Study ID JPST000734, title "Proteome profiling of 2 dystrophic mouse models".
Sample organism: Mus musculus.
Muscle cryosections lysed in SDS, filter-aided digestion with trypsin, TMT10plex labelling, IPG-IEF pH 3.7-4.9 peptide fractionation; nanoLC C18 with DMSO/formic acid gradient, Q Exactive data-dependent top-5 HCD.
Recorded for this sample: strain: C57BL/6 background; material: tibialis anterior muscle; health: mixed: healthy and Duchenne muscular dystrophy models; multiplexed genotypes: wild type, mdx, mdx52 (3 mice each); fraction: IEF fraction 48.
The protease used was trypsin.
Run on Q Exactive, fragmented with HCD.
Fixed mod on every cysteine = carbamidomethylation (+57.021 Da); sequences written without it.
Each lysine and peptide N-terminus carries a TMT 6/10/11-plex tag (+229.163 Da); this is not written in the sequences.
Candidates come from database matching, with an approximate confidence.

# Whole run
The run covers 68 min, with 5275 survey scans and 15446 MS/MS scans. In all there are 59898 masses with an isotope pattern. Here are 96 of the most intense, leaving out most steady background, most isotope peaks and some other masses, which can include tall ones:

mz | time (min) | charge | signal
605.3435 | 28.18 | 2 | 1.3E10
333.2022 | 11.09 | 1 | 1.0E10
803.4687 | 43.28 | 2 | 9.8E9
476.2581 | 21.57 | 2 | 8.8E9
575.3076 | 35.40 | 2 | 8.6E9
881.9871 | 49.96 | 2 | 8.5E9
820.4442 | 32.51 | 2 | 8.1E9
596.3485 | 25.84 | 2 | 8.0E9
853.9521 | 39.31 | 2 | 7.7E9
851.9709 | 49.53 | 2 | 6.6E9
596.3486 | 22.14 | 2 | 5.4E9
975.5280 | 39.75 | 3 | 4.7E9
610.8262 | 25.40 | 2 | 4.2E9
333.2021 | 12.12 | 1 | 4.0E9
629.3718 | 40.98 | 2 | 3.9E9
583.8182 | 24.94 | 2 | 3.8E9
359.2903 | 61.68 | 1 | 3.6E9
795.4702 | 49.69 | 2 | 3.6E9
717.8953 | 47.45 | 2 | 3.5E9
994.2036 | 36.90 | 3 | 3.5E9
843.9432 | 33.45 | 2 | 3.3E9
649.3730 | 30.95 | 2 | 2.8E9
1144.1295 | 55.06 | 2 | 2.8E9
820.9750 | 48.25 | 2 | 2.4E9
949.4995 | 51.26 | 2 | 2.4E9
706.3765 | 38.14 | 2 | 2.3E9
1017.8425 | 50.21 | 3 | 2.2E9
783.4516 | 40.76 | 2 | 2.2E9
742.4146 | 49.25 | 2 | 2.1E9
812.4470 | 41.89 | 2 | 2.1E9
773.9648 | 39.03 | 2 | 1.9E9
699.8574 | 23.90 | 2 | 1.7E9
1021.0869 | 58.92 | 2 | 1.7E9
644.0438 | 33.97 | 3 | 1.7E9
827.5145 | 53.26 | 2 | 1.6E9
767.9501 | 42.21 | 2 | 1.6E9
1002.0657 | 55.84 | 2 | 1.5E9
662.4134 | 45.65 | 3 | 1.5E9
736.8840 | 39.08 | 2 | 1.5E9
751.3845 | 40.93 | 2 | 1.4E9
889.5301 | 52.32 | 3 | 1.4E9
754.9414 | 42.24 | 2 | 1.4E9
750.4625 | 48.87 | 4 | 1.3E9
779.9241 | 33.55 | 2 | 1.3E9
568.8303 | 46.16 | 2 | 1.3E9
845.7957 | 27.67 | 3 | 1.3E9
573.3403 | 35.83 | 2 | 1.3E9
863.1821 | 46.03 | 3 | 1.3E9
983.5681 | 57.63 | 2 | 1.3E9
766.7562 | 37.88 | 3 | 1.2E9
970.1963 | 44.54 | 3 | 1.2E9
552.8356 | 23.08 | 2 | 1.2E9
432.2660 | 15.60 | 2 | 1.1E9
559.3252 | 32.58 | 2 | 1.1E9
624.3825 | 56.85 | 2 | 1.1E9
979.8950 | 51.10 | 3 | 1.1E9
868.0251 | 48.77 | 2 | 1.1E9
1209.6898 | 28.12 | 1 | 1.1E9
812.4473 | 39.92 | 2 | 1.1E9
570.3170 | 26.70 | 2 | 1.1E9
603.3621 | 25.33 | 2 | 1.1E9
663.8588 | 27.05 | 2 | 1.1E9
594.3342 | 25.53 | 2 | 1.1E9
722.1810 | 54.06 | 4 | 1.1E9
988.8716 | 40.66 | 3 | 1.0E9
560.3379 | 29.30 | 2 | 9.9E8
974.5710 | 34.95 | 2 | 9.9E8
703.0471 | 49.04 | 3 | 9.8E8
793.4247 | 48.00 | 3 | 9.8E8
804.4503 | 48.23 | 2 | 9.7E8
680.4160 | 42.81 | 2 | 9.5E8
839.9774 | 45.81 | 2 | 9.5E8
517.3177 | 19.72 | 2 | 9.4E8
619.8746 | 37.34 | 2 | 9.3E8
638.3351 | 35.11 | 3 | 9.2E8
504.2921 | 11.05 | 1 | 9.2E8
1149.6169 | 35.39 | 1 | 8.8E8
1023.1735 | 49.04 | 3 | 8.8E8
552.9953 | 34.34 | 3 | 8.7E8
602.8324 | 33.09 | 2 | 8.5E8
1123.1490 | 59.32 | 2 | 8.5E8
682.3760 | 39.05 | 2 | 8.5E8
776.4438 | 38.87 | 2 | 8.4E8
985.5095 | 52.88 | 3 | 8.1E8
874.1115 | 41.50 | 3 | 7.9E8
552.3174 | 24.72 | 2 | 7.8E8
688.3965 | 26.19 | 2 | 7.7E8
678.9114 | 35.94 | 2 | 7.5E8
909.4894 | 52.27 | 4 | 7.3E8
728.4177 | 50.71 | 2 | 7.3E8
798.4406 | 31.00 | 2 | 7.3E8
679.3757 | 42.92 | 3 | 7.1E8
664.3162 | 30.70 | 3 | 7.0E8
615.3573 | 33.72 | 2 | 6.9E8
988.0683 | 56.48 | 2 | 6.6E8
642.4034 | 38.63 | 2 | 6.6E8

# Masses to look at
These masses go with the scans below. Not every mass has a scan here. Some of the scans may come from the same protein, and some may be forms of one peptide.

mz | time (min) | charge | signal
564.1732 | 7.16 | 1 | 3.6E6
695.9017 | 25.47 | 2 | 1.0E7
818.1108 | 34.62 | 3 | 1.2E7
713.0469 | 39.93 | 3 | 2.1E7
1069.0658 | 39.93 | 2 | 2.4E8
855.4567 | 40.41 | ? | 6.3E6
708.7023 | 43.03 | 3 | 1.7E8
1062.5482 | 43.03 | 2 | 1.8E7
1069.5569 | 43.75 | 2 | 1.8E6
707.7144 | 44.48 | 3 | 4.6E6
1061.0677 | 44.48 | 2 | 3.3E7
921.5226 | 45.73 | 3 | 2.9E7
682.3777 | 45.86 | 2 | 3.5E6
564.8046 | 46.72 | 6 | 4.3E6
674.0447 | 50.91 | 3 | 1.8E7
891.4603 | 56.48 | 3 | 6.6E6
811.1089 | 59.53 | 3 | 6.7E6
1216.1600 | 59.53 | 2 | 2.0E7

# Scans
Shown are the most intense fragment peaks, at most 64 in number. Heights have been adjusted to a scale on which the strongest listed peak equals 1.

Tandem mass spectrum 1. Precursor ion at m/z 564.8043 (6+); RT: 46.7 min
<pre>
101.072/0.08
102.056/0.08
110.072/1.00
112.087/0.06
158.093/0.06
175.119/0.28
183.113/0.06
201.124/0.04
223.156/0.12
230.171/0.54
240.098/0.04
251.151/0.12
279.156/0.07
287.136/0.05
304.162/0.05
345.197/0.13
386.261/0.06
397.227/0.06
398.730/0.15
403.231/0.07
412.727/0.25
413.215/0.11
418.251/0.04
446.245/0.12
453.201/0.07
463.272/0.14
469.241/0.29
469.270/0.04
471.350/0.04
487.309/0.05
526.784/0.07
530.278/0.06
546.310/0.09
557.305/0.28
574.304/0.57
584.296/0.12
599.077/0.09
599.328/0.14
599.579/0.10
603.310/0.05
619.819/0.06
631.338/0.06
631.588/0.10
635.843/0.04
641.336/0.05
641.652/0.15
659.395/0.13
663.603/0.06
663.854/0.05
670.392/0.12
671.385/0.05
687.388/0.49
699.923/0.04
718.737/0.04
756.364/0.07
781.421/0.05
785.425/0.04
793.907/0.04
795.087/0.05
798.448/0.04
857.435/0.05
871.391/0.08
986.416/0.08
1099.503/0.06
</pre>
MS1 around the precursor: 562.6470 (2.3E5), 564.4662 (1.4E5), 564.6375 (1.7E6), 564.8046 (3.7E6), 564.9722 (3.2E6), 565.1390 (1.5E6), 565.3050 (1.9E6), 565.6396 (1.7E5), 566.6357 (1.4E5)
Fragment ions: 101.07 Imm-Q; 102.06 Imm-E; 110.07 Imm-H; 112.09 Imm-R-NH3; 158.09 y1-NH3; 175.12 y1; 223.16 LH-CO internal; 230.17 tag ion; 251.15 LH internal; 287.14 y2-NH3; 304.16 y2; 345.20 b1; 403.23 y3; 412.73 b5^2; 418.25 a2; 446.25 b2; 469.27 b6^2; 471.35 LK internal; 487.31 KE internal; 526.78 b7^2; 546.31 a3; 557.31 y5-CH4SO; 574.30 b3; 584.30 b8^2; 603.31 b14^3; 619.82 b9^2; 641.65 b15^3; 659.40 a4; 670.39 y6-CH4SO; 687.39 b4; 798.45 y7-CH4SO
What it could be: {"DTQLHLDDALRGQDDLKEQLAM(ox)VER": "90%"}

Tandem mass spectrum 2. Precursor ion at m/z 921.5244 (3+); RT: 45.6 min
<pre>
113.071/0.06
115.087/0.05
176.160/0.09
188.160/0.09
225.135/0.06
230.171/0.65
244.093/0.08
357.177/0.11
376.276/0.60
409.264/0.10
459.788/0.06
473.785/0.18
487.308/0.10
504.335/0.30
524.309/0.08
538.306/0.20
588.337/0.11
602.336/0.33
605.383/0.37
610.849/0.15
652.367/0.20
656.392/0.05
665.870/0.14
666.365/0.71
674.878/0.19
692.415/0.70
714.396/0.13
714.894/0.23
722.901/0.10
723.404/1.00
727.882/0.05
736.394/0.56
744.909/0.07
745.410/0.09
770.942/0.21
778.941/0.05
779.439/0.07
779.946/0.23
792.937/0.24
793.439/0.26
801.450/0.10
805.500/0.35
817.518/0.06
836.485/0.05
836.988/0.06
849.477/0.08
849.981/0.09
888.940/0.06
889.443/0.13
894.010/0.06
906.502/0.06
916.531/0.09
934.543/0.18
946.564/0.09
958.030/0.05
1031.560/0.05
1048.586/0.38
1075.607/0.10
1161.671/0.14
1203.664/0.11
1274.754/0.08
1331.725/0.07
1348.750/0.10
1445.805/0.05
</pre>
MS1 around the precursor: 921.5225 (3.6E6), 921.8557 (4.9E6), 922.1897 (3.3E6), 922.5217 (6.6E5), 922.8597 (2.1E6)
Fragment ions: 230.17 tag ion; 244.09 NE internal; 357.18 INE internal; 376.28 y1; 409.26 b3^2; 473.79 b4^2; 487.31 y2-NH3; 504.34 y2; 538.31 b5^2; 602.34 b6^2; 605.38 y3; 692.42 y4; 736.39 b8-NH3^2; 744.91 b8^2; 745.41 b8^2 isotope; 792.94 b9-NH3^2; 793.44 b9-NH3^2 isotope; 801.45 b9^2; 805.50 y5; 817.52 b3; 849.48 b10-NH3^2; 849.98 b10-NH3^2 isotope; 906.50 b11-NH3^2; 916.53 y6-H2O; 934.54 y6; 946.56 b4; 1031.56 y7-NH3; 1048.59 y7; 1075.61 b5; 1161.67 y8; 1203.66 b6; 1274.75 y9
What it could be: {"TKEEEQQ(deam)RLINELSTQK": "85%", "none of these": "15%"}

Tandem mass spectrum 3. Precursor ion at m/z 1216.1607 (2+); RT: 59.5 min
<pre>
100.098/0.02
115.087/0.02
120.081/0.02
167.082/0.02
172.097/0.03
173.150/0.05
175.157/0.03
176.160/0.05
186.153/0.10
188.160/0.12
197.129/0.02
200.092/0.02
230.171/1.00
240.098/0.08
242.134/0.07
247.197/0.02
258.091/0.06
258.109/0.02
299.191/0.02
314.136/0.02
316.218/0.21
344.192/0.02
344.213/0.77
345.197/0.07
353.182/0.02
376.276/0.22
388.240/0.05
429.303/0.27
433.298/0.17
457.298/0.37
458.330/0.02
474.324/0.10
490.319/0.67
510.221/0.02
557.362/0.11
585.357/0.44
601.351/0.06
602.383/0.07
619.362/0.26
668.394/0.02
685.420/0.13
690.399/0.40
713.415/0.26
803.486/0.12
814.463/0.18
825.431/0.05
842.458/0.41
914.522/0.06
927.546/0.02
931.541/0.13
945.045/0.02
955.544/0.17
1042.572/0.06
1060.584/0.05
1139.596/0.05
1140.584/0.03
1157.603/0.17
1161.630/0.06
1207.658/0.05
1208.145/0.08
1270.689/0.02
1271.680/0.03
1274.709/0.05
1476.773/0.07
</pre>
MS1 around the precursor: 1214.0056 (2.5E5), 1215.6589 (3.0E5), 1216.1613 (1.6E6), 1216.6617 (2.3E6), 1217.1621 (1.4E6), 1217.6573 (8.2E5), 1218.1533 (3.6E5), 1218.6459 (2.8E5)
Fragment ions: 230.17 tag ion; 240.10 QE-H2O internal; 258.11 QE internal; 316.22 a1; 344.21 b1; 376.28 y1; 429.30 a2; 433.30 y2; 457.30 b2; 490.32 y3; 557.36 a3; 585.36 b3; 601.35 y4-H2O; 619.36 y4; 685.42 a4; 690.40 y5; 713.42 b4; 803.49 y6; 814.46 a5; 825.43 b5-NH3; 842.46 b5; 914.52 y7-NH3; 927.55 a6; 931.54 y7; 955.54 b6; 1042.57 b7; 1060.58 y8; 1139.60 b8-H2O; 1140.58 b8-NH3; 1157.60 b8; 1161.63 y9; 1270.69 b9; 1274.71 y10; 1476.77 y12
What it could be: {"NLQQEISDLTEQIAEGGK": "99%"}

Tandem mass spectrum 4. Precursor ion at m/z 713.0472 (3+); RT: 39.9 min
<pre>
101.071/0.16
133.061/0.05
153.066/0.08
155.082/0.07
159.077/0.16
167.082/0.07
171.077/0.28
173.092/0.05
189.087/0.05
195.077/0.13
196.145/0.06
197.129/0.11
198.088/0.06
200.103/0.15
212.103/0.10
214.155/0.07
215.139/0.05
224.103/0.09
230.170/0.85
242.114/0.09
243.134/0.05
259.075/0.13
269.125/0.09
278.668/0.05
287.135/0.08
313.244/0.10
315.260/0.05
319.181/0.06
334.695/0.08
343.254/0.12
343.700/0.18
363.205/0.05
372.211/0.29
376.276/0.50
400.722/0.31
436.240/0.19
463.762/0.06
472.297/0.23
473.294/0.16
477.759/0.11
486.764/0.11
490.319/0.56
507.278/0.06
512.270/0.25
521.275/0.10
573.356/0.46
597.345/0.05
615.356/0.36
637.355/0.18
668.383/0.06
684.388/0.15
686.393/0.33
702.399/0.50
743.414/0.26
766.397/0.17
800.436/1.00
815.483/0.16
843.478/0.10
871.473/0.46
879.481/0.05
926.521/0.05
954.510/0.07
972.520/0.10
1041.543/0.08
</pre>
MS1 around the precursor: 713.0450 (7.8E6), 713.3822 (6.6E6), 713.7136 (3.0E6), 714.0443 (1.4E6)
Fragment ions: 101.07 Imm-Q; 155.08 AT-H2O internal; 159.08 SA internal; 171.08 TS-H2O internal; 173.09 AT internal; 189.09 TS internal; 200.10 AQ internal; 215.14 IE-CO internal; 230.17 tag ion; 243.13 IE internal; 269.13 SAQ-H2O internal; 287.14 SAQ internal; 315.26 a1; 319.18 y3^2; 343.25 b1; 376.28 y1; 472.30 b2; 473.29 y2-NH3; 490.32 y2; 573.36 y3-CH4SO; 597.35 b3-H2O; 615.36 b3; 637.36 y3; 668.38 b4-H2O; 686.39 b4; 702.40 y4-CH4SO; 743.41 b5; 766.40 y4; 800.44 b6; 815.48 y5-CH4SO; 843.48 a7; 871.47 b7; 879.48 y5; 954.51 b8-H2O; 972.52 b8; 1041.54 b9-H2O
What it could be: {"LEE(me)AGGATSAQIEM(ox)NK": "90%"}

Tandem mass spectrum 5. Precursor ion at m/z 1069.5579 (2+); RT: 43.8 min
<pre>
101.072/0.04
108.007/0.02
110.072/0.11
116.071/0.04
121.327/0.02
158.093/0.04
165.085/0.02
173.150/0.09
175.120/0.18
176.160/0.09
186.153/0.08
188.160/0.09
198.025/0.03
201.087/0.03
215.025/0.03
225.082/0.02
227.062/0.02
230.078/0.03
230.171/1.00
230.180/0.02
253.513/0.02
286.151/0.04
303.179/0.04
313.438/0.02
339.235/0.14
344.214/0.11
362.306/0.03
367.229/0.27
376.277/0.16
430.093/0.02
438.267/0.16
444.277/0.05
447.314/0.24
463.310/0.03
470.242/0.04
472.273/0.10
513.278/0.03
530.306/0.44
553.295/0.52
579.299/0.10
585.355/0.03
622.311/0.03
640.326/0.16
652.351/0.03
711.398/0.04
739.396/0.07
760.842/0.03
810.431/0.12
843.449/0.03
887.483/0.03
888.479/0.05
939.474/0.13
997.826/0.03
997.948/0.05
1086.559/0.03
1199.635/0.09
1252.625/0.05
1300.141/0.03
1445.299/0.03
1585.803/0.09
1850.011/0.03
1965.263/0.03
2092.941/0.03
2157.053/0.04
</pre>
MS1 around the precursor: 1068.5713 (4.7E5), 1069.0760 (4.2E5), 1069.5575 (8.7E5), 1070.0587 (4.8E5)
Fragment ions: 101.07 Imm-Q; 110.07 Imm-H; 158.09 y1-NH3; 175.12 y1; 201.09 AE internal; 230.08 DN internal; 230.17 tag ion; 286.15 y2-NH3; 303.18 y2; 339.24 a1; 367.23 b1; 438.27 b2; 513.28 y4-NH3; 530.31 y4; 553.30 b3; 622.31 b4-H2O; 640.33 b4; 711.40 a5; 739.40 b5; 810.43 b6; 939.47 b7; 1086.56 y9; 1199.64 y10; 1252.63 b10; 1585.80 y14
What it could be: {"HADSVAELGE(me)QIDNLQR": "85%", "none of these": "15%"}

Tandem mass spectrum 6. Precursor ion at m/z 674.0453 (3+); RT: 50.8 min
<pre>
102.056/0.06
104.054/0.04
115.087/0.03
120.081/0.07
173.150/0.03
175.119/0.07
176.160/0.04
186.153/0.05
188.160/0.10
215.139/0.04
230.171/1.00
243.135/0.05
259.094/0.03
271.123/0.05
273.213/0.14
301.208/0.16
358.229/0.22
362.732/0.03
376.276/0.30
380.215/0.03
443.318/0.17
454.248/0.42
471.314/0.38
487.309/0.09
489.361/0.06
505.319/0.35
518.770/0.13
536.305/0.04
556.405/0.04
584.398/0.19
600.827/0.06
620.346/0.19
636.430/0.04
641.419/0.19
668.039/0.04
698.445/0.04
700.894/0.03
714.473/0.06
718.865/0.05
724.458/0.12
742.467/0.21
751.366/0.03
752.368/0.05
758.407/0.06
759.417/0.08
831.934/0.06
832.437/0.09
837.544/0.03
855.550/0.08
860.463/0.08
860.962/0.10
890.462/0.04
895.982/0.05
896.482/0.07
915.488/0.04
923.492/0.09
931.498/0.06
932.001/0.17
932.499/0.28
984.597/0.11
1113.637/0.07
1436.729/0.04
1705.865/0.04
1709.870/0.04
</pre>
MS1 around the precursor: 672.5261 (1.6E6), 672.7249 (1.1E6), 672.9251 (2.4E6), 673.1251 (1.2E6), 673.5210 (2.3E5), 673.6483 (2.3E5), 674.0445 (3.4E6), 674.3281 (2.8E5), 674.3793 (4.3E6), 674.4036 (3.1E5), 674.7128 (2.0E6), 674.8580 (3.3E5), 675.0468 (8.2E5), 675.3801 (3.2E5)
Fragment ions: 102.06 Imm-E; 104.05 Imm-M; 215.14 TL internal; 230.17 tag ion; 243.14 LE internal; 259.09 EE internal; 273.21 a1; 301.21 b1; 358.23 b2; 376.28 y1; 380.22 y4-NH3^2; 443.32 a3; 454.25 y5^2; 471.31 b3; 487.31 y2-H2O; 505.32 y2; 518.77 y6^2; 556.41 a4; 584.40 b4; 620.35 y3; 641.42 b5; 668.04 precursor-H2O^3; 700.89 b11^2; 714.47 a6; 718.87 y10^2; 724.46 b6-H2O; 742.47 b6; 758.41 b12^2; 759.42 y4-NH3; 837.54 b7-H2O; 855.55 b7; 860.46 y13^2; 860.96 y13^2 isotope; 890.46 y5-NH3; 984.60 b8; 1113.64 b9; 1436.73 y10
What it could be: {"AGLLGTLEEMRDEK": "99%"}

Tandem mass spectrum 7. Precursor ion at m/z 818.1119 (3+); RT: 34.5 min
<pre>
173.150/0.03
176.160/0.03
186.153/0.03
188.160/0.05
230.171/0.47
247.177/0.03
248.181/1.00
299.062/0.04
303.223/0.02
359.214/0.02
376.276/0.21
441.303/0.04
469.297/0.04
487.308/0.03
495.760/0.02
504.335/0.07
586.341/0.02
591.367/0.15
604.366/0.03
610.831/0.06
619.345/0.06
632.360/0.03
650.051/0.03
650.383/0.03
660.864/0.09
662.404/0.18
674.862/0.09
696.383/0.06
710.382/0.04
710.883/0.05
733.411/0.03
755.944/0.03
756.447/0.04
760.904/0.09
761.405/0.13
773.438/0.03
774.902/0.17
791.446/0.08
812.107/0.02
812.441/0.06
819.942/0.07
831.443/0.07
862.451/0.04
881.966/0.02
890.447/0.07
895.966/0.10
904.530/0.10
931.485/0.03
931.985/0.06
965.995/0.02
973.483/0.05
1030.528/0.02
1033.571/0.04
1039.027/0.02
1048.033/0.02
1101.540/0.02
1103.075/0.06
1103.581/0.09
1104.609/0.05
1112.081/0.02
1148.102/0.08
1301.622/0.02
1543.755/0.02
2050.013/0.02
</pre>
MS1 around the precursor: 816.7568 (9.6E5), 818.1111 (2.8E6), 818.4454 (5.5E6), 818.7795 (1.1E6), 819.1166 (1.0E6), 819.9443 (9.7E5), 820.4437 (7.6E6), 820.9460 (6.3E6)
Fragment ions: 230.17 tag ion; 376.28 y1; 487.31 y2-NH3; 504.34 y2; 591.37 y3; 610.83 b6-NH3^2; 619.35 b6^2; 662.40 y4; 674.86 b7^2; 710.38 b8^2; 710.88 b8^2 isotope; 773.44 y5-H2O; 774.90 b9^2; 791.45 y5; 812.11 precursor-H2O^3; 812.44 precursor-NH3^3; 831.44 b10^2; 895.97 b11^2; 904.53 y6; 931.49 b12^2; 931.99 b12^2 isotope; 966.00 b13-H2O^2; 1033.57 y7; 1039.03 b14^2; 1104.61 y8
What it could be: {"QKYEETQ(-nh3)AELEASQK": "35%", "Q(-nh3)KYEETQAELEASQK": "35%", "none of these": "30%"}
These differ only in where the modification sits.

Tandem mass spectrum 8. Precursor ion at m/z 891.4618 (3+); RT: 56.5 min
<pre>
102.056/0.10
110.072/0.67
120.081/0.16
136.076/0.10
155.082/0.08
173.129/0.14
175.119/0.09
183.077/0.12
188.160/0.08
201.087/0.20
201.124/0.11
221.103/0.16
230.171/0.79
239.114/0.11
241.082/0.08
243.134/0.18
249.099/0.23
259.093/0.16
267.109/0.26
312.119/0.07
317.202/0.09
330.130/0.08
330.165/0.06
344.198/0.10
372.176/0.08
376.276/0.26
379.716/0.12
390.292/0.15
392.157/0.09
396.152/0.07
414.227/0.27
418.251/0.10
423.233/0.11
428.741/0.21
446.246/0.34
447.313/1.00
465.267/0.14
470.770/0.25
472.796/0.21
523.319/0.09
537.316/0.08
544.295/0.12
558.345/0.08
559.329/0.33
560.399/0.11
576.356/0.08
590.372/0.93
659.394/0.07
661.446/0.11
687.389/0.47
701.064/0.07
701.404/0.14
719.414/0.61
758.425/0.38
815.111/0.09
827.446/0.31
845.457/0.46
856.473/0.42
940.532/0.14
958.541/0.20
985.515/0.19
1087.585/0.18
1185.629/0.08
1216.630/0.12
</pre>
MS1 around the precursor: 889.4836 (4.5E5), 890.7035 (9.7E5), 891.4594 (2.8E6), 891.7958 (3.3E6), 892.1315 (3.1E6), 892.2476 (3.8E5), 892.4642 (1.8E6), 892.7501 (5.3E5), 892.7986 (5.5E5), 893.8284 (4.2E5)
Fragment ions: 102.06 Imm-E; 110.07 Imm-H; 173.13 SL-CO internal; 183.08 EA-H2O internal; 201.09 EA internal; 201.12 SL internal; 230.17 tag ion; 239.11 EH-CO internal; 241.08 EE-H2O internal; 243.13 EL internal; 249.10 EH-H2O internal; 259.09 EE internal; 267.11 EH internal; 312.12 EEA-H2O internal; 317.20 b1; 330.13 EEA internal; 330.17 SLE internal; 372.18 LEE internal; 376.28 y1; 418.25 a2; 428.74 y5^2; 446.25 b2; 558.35 y3-H2O; 559.33 b3; 576.36 y3; 659.39 a4; 687.39 b4; 701.40 y4-H2O; 719.41 y4; 758.43 b5; 827.45 b6-H2O; 845.46 b6; 856.47 y5; 940.53 b7-H2O; 958.54 b7; 985.52 y6; 1087.59 b8; 1185.63 y8; 1216.63 b9
What it could be: {"SELQASLEEAEASLEHE(me)E(me)GK": "40%", "none of these": "60%"}

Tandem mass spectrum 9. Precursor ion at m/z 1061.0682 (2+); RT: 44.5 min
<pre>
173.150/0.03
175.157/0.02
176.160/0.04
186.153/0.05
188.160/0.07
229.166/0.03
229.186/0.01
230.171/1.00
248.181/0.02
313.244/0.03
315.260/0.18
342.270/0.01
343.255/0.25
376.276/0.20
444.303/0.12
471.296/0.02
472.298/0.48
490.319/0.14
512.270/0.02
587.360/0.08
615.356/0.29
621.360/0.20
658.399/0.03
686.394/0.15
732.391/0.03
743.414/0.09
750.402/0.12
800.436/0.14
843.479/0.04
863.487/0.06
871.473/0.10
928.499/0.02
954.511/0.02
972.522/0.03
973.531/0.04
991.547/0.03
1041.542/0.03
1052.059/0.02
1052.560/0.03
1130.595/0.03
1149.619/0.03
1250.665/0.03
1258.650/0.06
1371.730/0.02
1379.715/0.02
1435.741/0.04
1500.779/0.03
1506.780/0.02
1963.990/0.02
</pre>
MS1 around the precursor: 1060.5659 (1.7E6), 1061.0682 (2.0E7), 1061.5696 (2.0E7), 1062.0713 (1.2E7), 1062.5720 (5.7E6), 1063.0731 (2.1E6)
Against scan 4, this peptide measures about 16.00 Da lighter. The peaks in common include that scan's b3, b4, b5, b6, b7, b8, y1 and y2. Moved by the same mass: scan 4's y3 to 621.36, y4 to 750.40, y5 to 863.49.
Fragment ions: 230.17 tag ion; 315.26 a1; 343.26 b1; 376.28 y1; 444.30 a2; 472.30 b2; 490.32 y2; 587.36 a3; 615.36 b3; 621.36 y3; 658.40 a4; 686.39 b4; 732.39 y4-H2O; 743.41 b5; 750.40 y4; 800.44 b6; 843.48 a7; 863.49 y5; 871.47 b7; 954.51 b8-H2O; 972.52 b8; 973.53 y6-H2O; 991.55 y6; 1041.54 b9-H2O; 1052.06 precursor-H2O^2; 1052.56 precursor-NH3^2; 1130.60 b10; 1149.62 y8; 1250.67 y9; 1258.65 b11; 1371.73 b12; 1435.74 y12; 1500.78 b13; 1506.78 y13
What it could be: {"LEE(me)AGGATSAQIEMNK": "90%"}

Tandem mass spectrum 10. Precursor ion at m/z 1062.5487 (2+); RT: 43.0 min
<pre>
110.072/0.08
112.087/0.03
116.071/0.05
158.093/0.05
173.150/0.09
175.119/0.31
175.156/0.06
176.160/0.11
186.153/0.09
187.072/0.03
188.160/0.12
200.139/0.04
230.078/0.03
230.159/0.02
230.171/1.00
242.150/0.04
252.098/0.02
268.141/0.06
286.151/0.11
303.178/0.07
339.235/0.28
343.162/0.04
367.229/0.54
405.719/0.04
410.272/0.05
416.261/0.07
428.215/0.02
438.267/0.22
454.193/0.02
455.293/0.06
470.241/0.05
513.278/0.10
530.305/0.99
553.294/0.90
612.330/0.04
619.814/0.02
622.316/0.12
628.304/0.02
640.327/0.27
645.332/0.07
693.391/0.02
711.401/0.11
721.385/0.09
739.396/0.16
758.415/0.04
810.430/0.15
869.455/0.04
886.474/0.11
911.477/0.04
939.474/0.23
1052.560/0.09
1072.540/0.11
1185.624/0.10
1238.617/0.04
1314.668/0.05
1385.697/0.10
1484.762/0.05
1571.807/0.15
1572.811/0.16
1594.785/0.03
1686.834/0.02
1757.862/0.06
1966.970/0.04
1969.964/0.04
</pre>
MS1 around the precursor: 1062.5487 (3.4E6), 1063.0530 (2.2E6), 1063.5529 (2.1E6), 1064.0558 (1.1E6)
Against scan 5, this peptide measures about 14.02 Da lighter. Recurring here: scan 5's b3, b4, b5, b6, b7, y1, y2 and y4. Moved by the same mass: scan 5's b10 to 1238.62, y9 to 1072.54, y10 to 1185.62, y14 to 1571.81.
Fragment ions: 110.07 Imm-H; 112.09 Imm-R-NH3; 158.09 y1-NH3; 175.12 y1; 187.07 AD internal; 230.08 DN internal; 230.17 tag ion; 242.15 QI internal; 286.15 y2-NH3; 303.18 y2; 339.24 a1; 343.16 IDN internal; 367.23 b1; 410.27 a2; 416.26 y3; 428.22 LGEQ internal; 438.27 b2; 513.28 y4-NH3; 530.31 y4; 553.29 b3; 612.33 a4; 619.81 b10^2; 622.32 b4-H2O; 628.30 y5-NH3; 640.33 b4; 645.33 y5; 711.40 a5; 721.39 b5-H2O; 739.40 b5; 758.42 y6; 810.43 b6; 869.46 y7-NH3; 886.47 y7; 911.48 a7; 939.47 b7; 1052.56 b8; 1072.54 y9; 1185.62 y10; 1238.62 b10; 1314.67 y11; 1385.70 y12; 1484.76 y13; 1571.81 y14; 1572.81 y14 isotope; 1594.79 b13; 1686.83 y15; 1757.86 y16
What it could be: {"HADSVAELGEQIDNLQR": "99%"}

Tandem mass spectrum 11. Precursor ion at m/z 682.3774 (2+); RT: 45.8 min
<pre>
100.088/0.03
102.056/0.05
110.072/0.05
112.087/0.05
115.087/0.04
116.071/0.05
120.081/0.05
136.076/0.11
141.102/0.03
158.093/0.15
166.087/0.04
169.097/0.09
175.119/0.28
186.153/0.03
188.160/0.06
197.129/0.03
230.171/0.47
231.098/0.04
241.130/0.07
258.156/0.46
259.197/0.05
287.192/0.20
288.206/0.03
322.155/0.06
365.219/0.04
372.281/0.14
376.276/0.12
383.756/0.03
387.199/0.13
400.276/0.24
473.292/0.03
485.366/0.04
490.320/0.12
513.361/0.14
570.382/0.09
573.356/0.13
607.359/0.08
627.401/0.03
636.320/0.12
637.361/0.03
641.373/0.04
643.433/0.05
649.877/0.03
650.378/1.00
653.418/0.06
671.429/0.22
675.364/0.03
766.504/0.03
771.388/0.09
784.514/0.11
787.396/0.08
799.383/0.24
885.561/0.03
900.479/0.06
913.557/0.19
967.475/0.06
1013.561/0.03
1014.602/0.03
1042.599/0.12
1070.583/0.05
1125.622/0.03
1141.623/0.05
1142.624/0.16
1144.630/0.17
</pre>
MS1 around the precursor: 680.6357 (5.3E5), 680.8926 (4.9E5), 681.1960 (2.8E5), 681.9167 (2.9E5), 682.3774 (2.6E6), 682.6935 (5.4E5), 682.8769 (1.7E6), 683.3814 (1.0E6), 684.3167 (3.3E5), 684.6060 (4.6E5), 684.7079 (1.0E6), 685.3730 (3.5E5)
Fragment ions: 102.06 Imm-E; 112.09 Imm-R-NH3; 158.09 y1-NH3; 175.12 y1; 230.17 tag ion; 258.16 y2-CH4SO; 259.20 a1; 287.19 b1; 322.16 y2; 372.28 a2; 387.20 y3-CH4SO; 400.28 b2; 485.37 a3; 513.36 b3; 570.38 b4; 643.43 a5; 650.38 precursor-CH4SO^2; 653.42 b5-H2O; 671.43 b5; 766.50 b6-H2O; 784.51 b6; 787.40 y7-CH4SO; 885.56 a7; 900.48 y8-CH4SO; 913.56 b7; 1013.56 y9-CH4SO; 1014.60 a8; 1042.60 b8
What it could be: {"GLLGTLEEM(ox)R": "99%"}

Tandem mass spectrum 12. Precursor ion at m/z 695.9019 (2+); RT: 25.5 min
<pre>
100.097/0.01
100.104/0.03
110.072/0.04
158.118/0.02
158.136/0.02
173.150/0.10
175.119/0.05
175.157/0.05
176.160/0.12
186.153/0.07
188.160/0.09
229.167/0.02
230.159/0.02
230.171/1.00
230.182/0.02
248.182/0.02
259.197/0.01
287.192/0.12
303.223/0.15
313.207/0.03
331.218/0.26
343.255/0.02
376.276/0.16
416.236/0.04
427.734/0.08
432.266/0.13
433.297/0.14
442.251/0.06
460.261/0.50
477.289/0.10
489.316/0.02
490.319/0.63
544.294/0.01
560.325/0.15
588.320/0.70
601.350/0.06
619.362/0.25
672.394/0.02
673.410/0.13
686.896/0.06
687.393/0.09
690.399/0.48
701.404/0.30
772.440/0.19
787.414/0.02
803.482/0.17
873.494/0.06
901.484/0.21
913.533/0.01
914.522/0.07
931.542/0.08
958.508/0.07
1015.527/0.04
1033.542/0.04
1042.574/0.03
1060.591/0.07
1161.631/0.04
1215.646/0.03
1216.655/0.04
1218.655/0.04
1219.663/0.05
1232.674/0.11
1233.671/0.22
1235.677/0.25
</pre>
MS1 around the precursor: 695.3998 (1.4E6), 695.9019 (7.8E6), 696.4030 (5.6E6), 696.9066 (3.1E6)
Relative to scan 3, the neutral mass is about 1040.52 Da lighter. Recurring here: scan 3's y1, y2, y3, y4, y5, y6, y7 and y8.
Fragment ions: 230.17 tag ion; 303.22 a1; 331.22 b1; 376.28 y1; 432.27 a2; 433.30 y2; 442.25 b2-H2O; 460.26 b2; 490.32 y3; 560.33 a3; 588.32 b3; 601.35 y4-H2O; 619.36 y4; 672.39 y5-H2O; 673.41 a4; 686.90 precursor-H2O^2; 687.39 precursor-NH3^2; 690.40 y5; 701.40 b4; 772.44 b5; 803.48 y6; 873.49 a6; 901.48 b6; 913.53 y7-H2O; 914.52 y7-NH3; 931.54 y7; 958.51 b7; 1015.53 b8; 1042.57 y8-H2O; 1060.59 y8
What it could be: {"TEQIAEGGK": "99%"}

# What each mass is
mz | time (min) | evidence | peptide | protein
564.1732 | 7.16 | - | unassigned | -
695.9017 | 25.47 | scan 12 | TEQIAEGGK | Myh4 (or a close relative)
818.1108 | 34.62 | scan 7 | QKYEETQ(-nh3)AELEASQK (only a guess) | Myh4, if the peptide is right
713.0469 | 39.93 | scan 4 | LEE(me)AGGATSAQIEM(ox)NK | Myh4 (or a close relative)
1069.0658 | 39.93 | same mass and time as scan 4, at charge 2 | LEE(me)AGGATSAQIEM(ox)NK | Myh4 (or a close relative)
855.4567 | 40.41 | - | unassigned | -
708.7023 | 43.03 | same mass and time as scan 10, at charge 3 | HADSVAELGEQIDNLQR | Myh4 (or a close relative)
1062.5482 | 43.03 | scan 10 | HADSVAELGEQIDNLQR | Myh4 (or a close relative)
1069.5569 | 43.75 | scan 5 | HADSVAELGE(me)QIDNLQR | Myh4 (or a close relative)
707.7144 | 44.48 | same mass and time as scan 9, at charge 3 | LEE(me)AGGATSAQIEMNK | Myh4 (or a close relative)
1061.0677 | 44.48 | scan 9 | LEE(me)AGGATSAQIEMNK | Myh4 (or a close relative)
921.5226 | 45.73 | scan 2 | TKEEEQQ(deam)RLINELSTQK | Myh4
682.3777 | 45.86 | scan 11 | GLLGTLEEM(ox)R | Myh4 (or a close relative)
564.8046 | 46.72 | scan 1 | DTQLHLDDALRGQDDLKEQLAM(ox)VER | Myh4
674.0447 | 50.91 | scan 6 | AGLLGTLEEMRDEK | Myh4
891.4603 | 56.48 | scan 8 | SELQASLEEAEASLEHE(me)E(me)GK (only a guess) | Myh4, if the peptide is right
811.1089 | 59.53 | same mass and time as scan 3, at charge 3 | NLQQEISDLTEQIAEGGK | Myh4 (or a close relative)
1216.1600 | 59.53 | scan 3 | NLQQEISDLTEQIAEGGK | Myh4 (or a close relative)

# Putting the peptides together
- Scans 1, 2, 3, 4, 5, 6, 9, 10, 11 and 12: 8 peptides of Myosin-4 (Myh4, Q5SX39). These scans cover residues 771-784, 1154-1169, 1200-1216, 1265-1281, 1508-1525 and 1656-1680 of its 1939 residues. 5 of the peptides could also come from a close relative. Scans 7 and 8 may belong here too.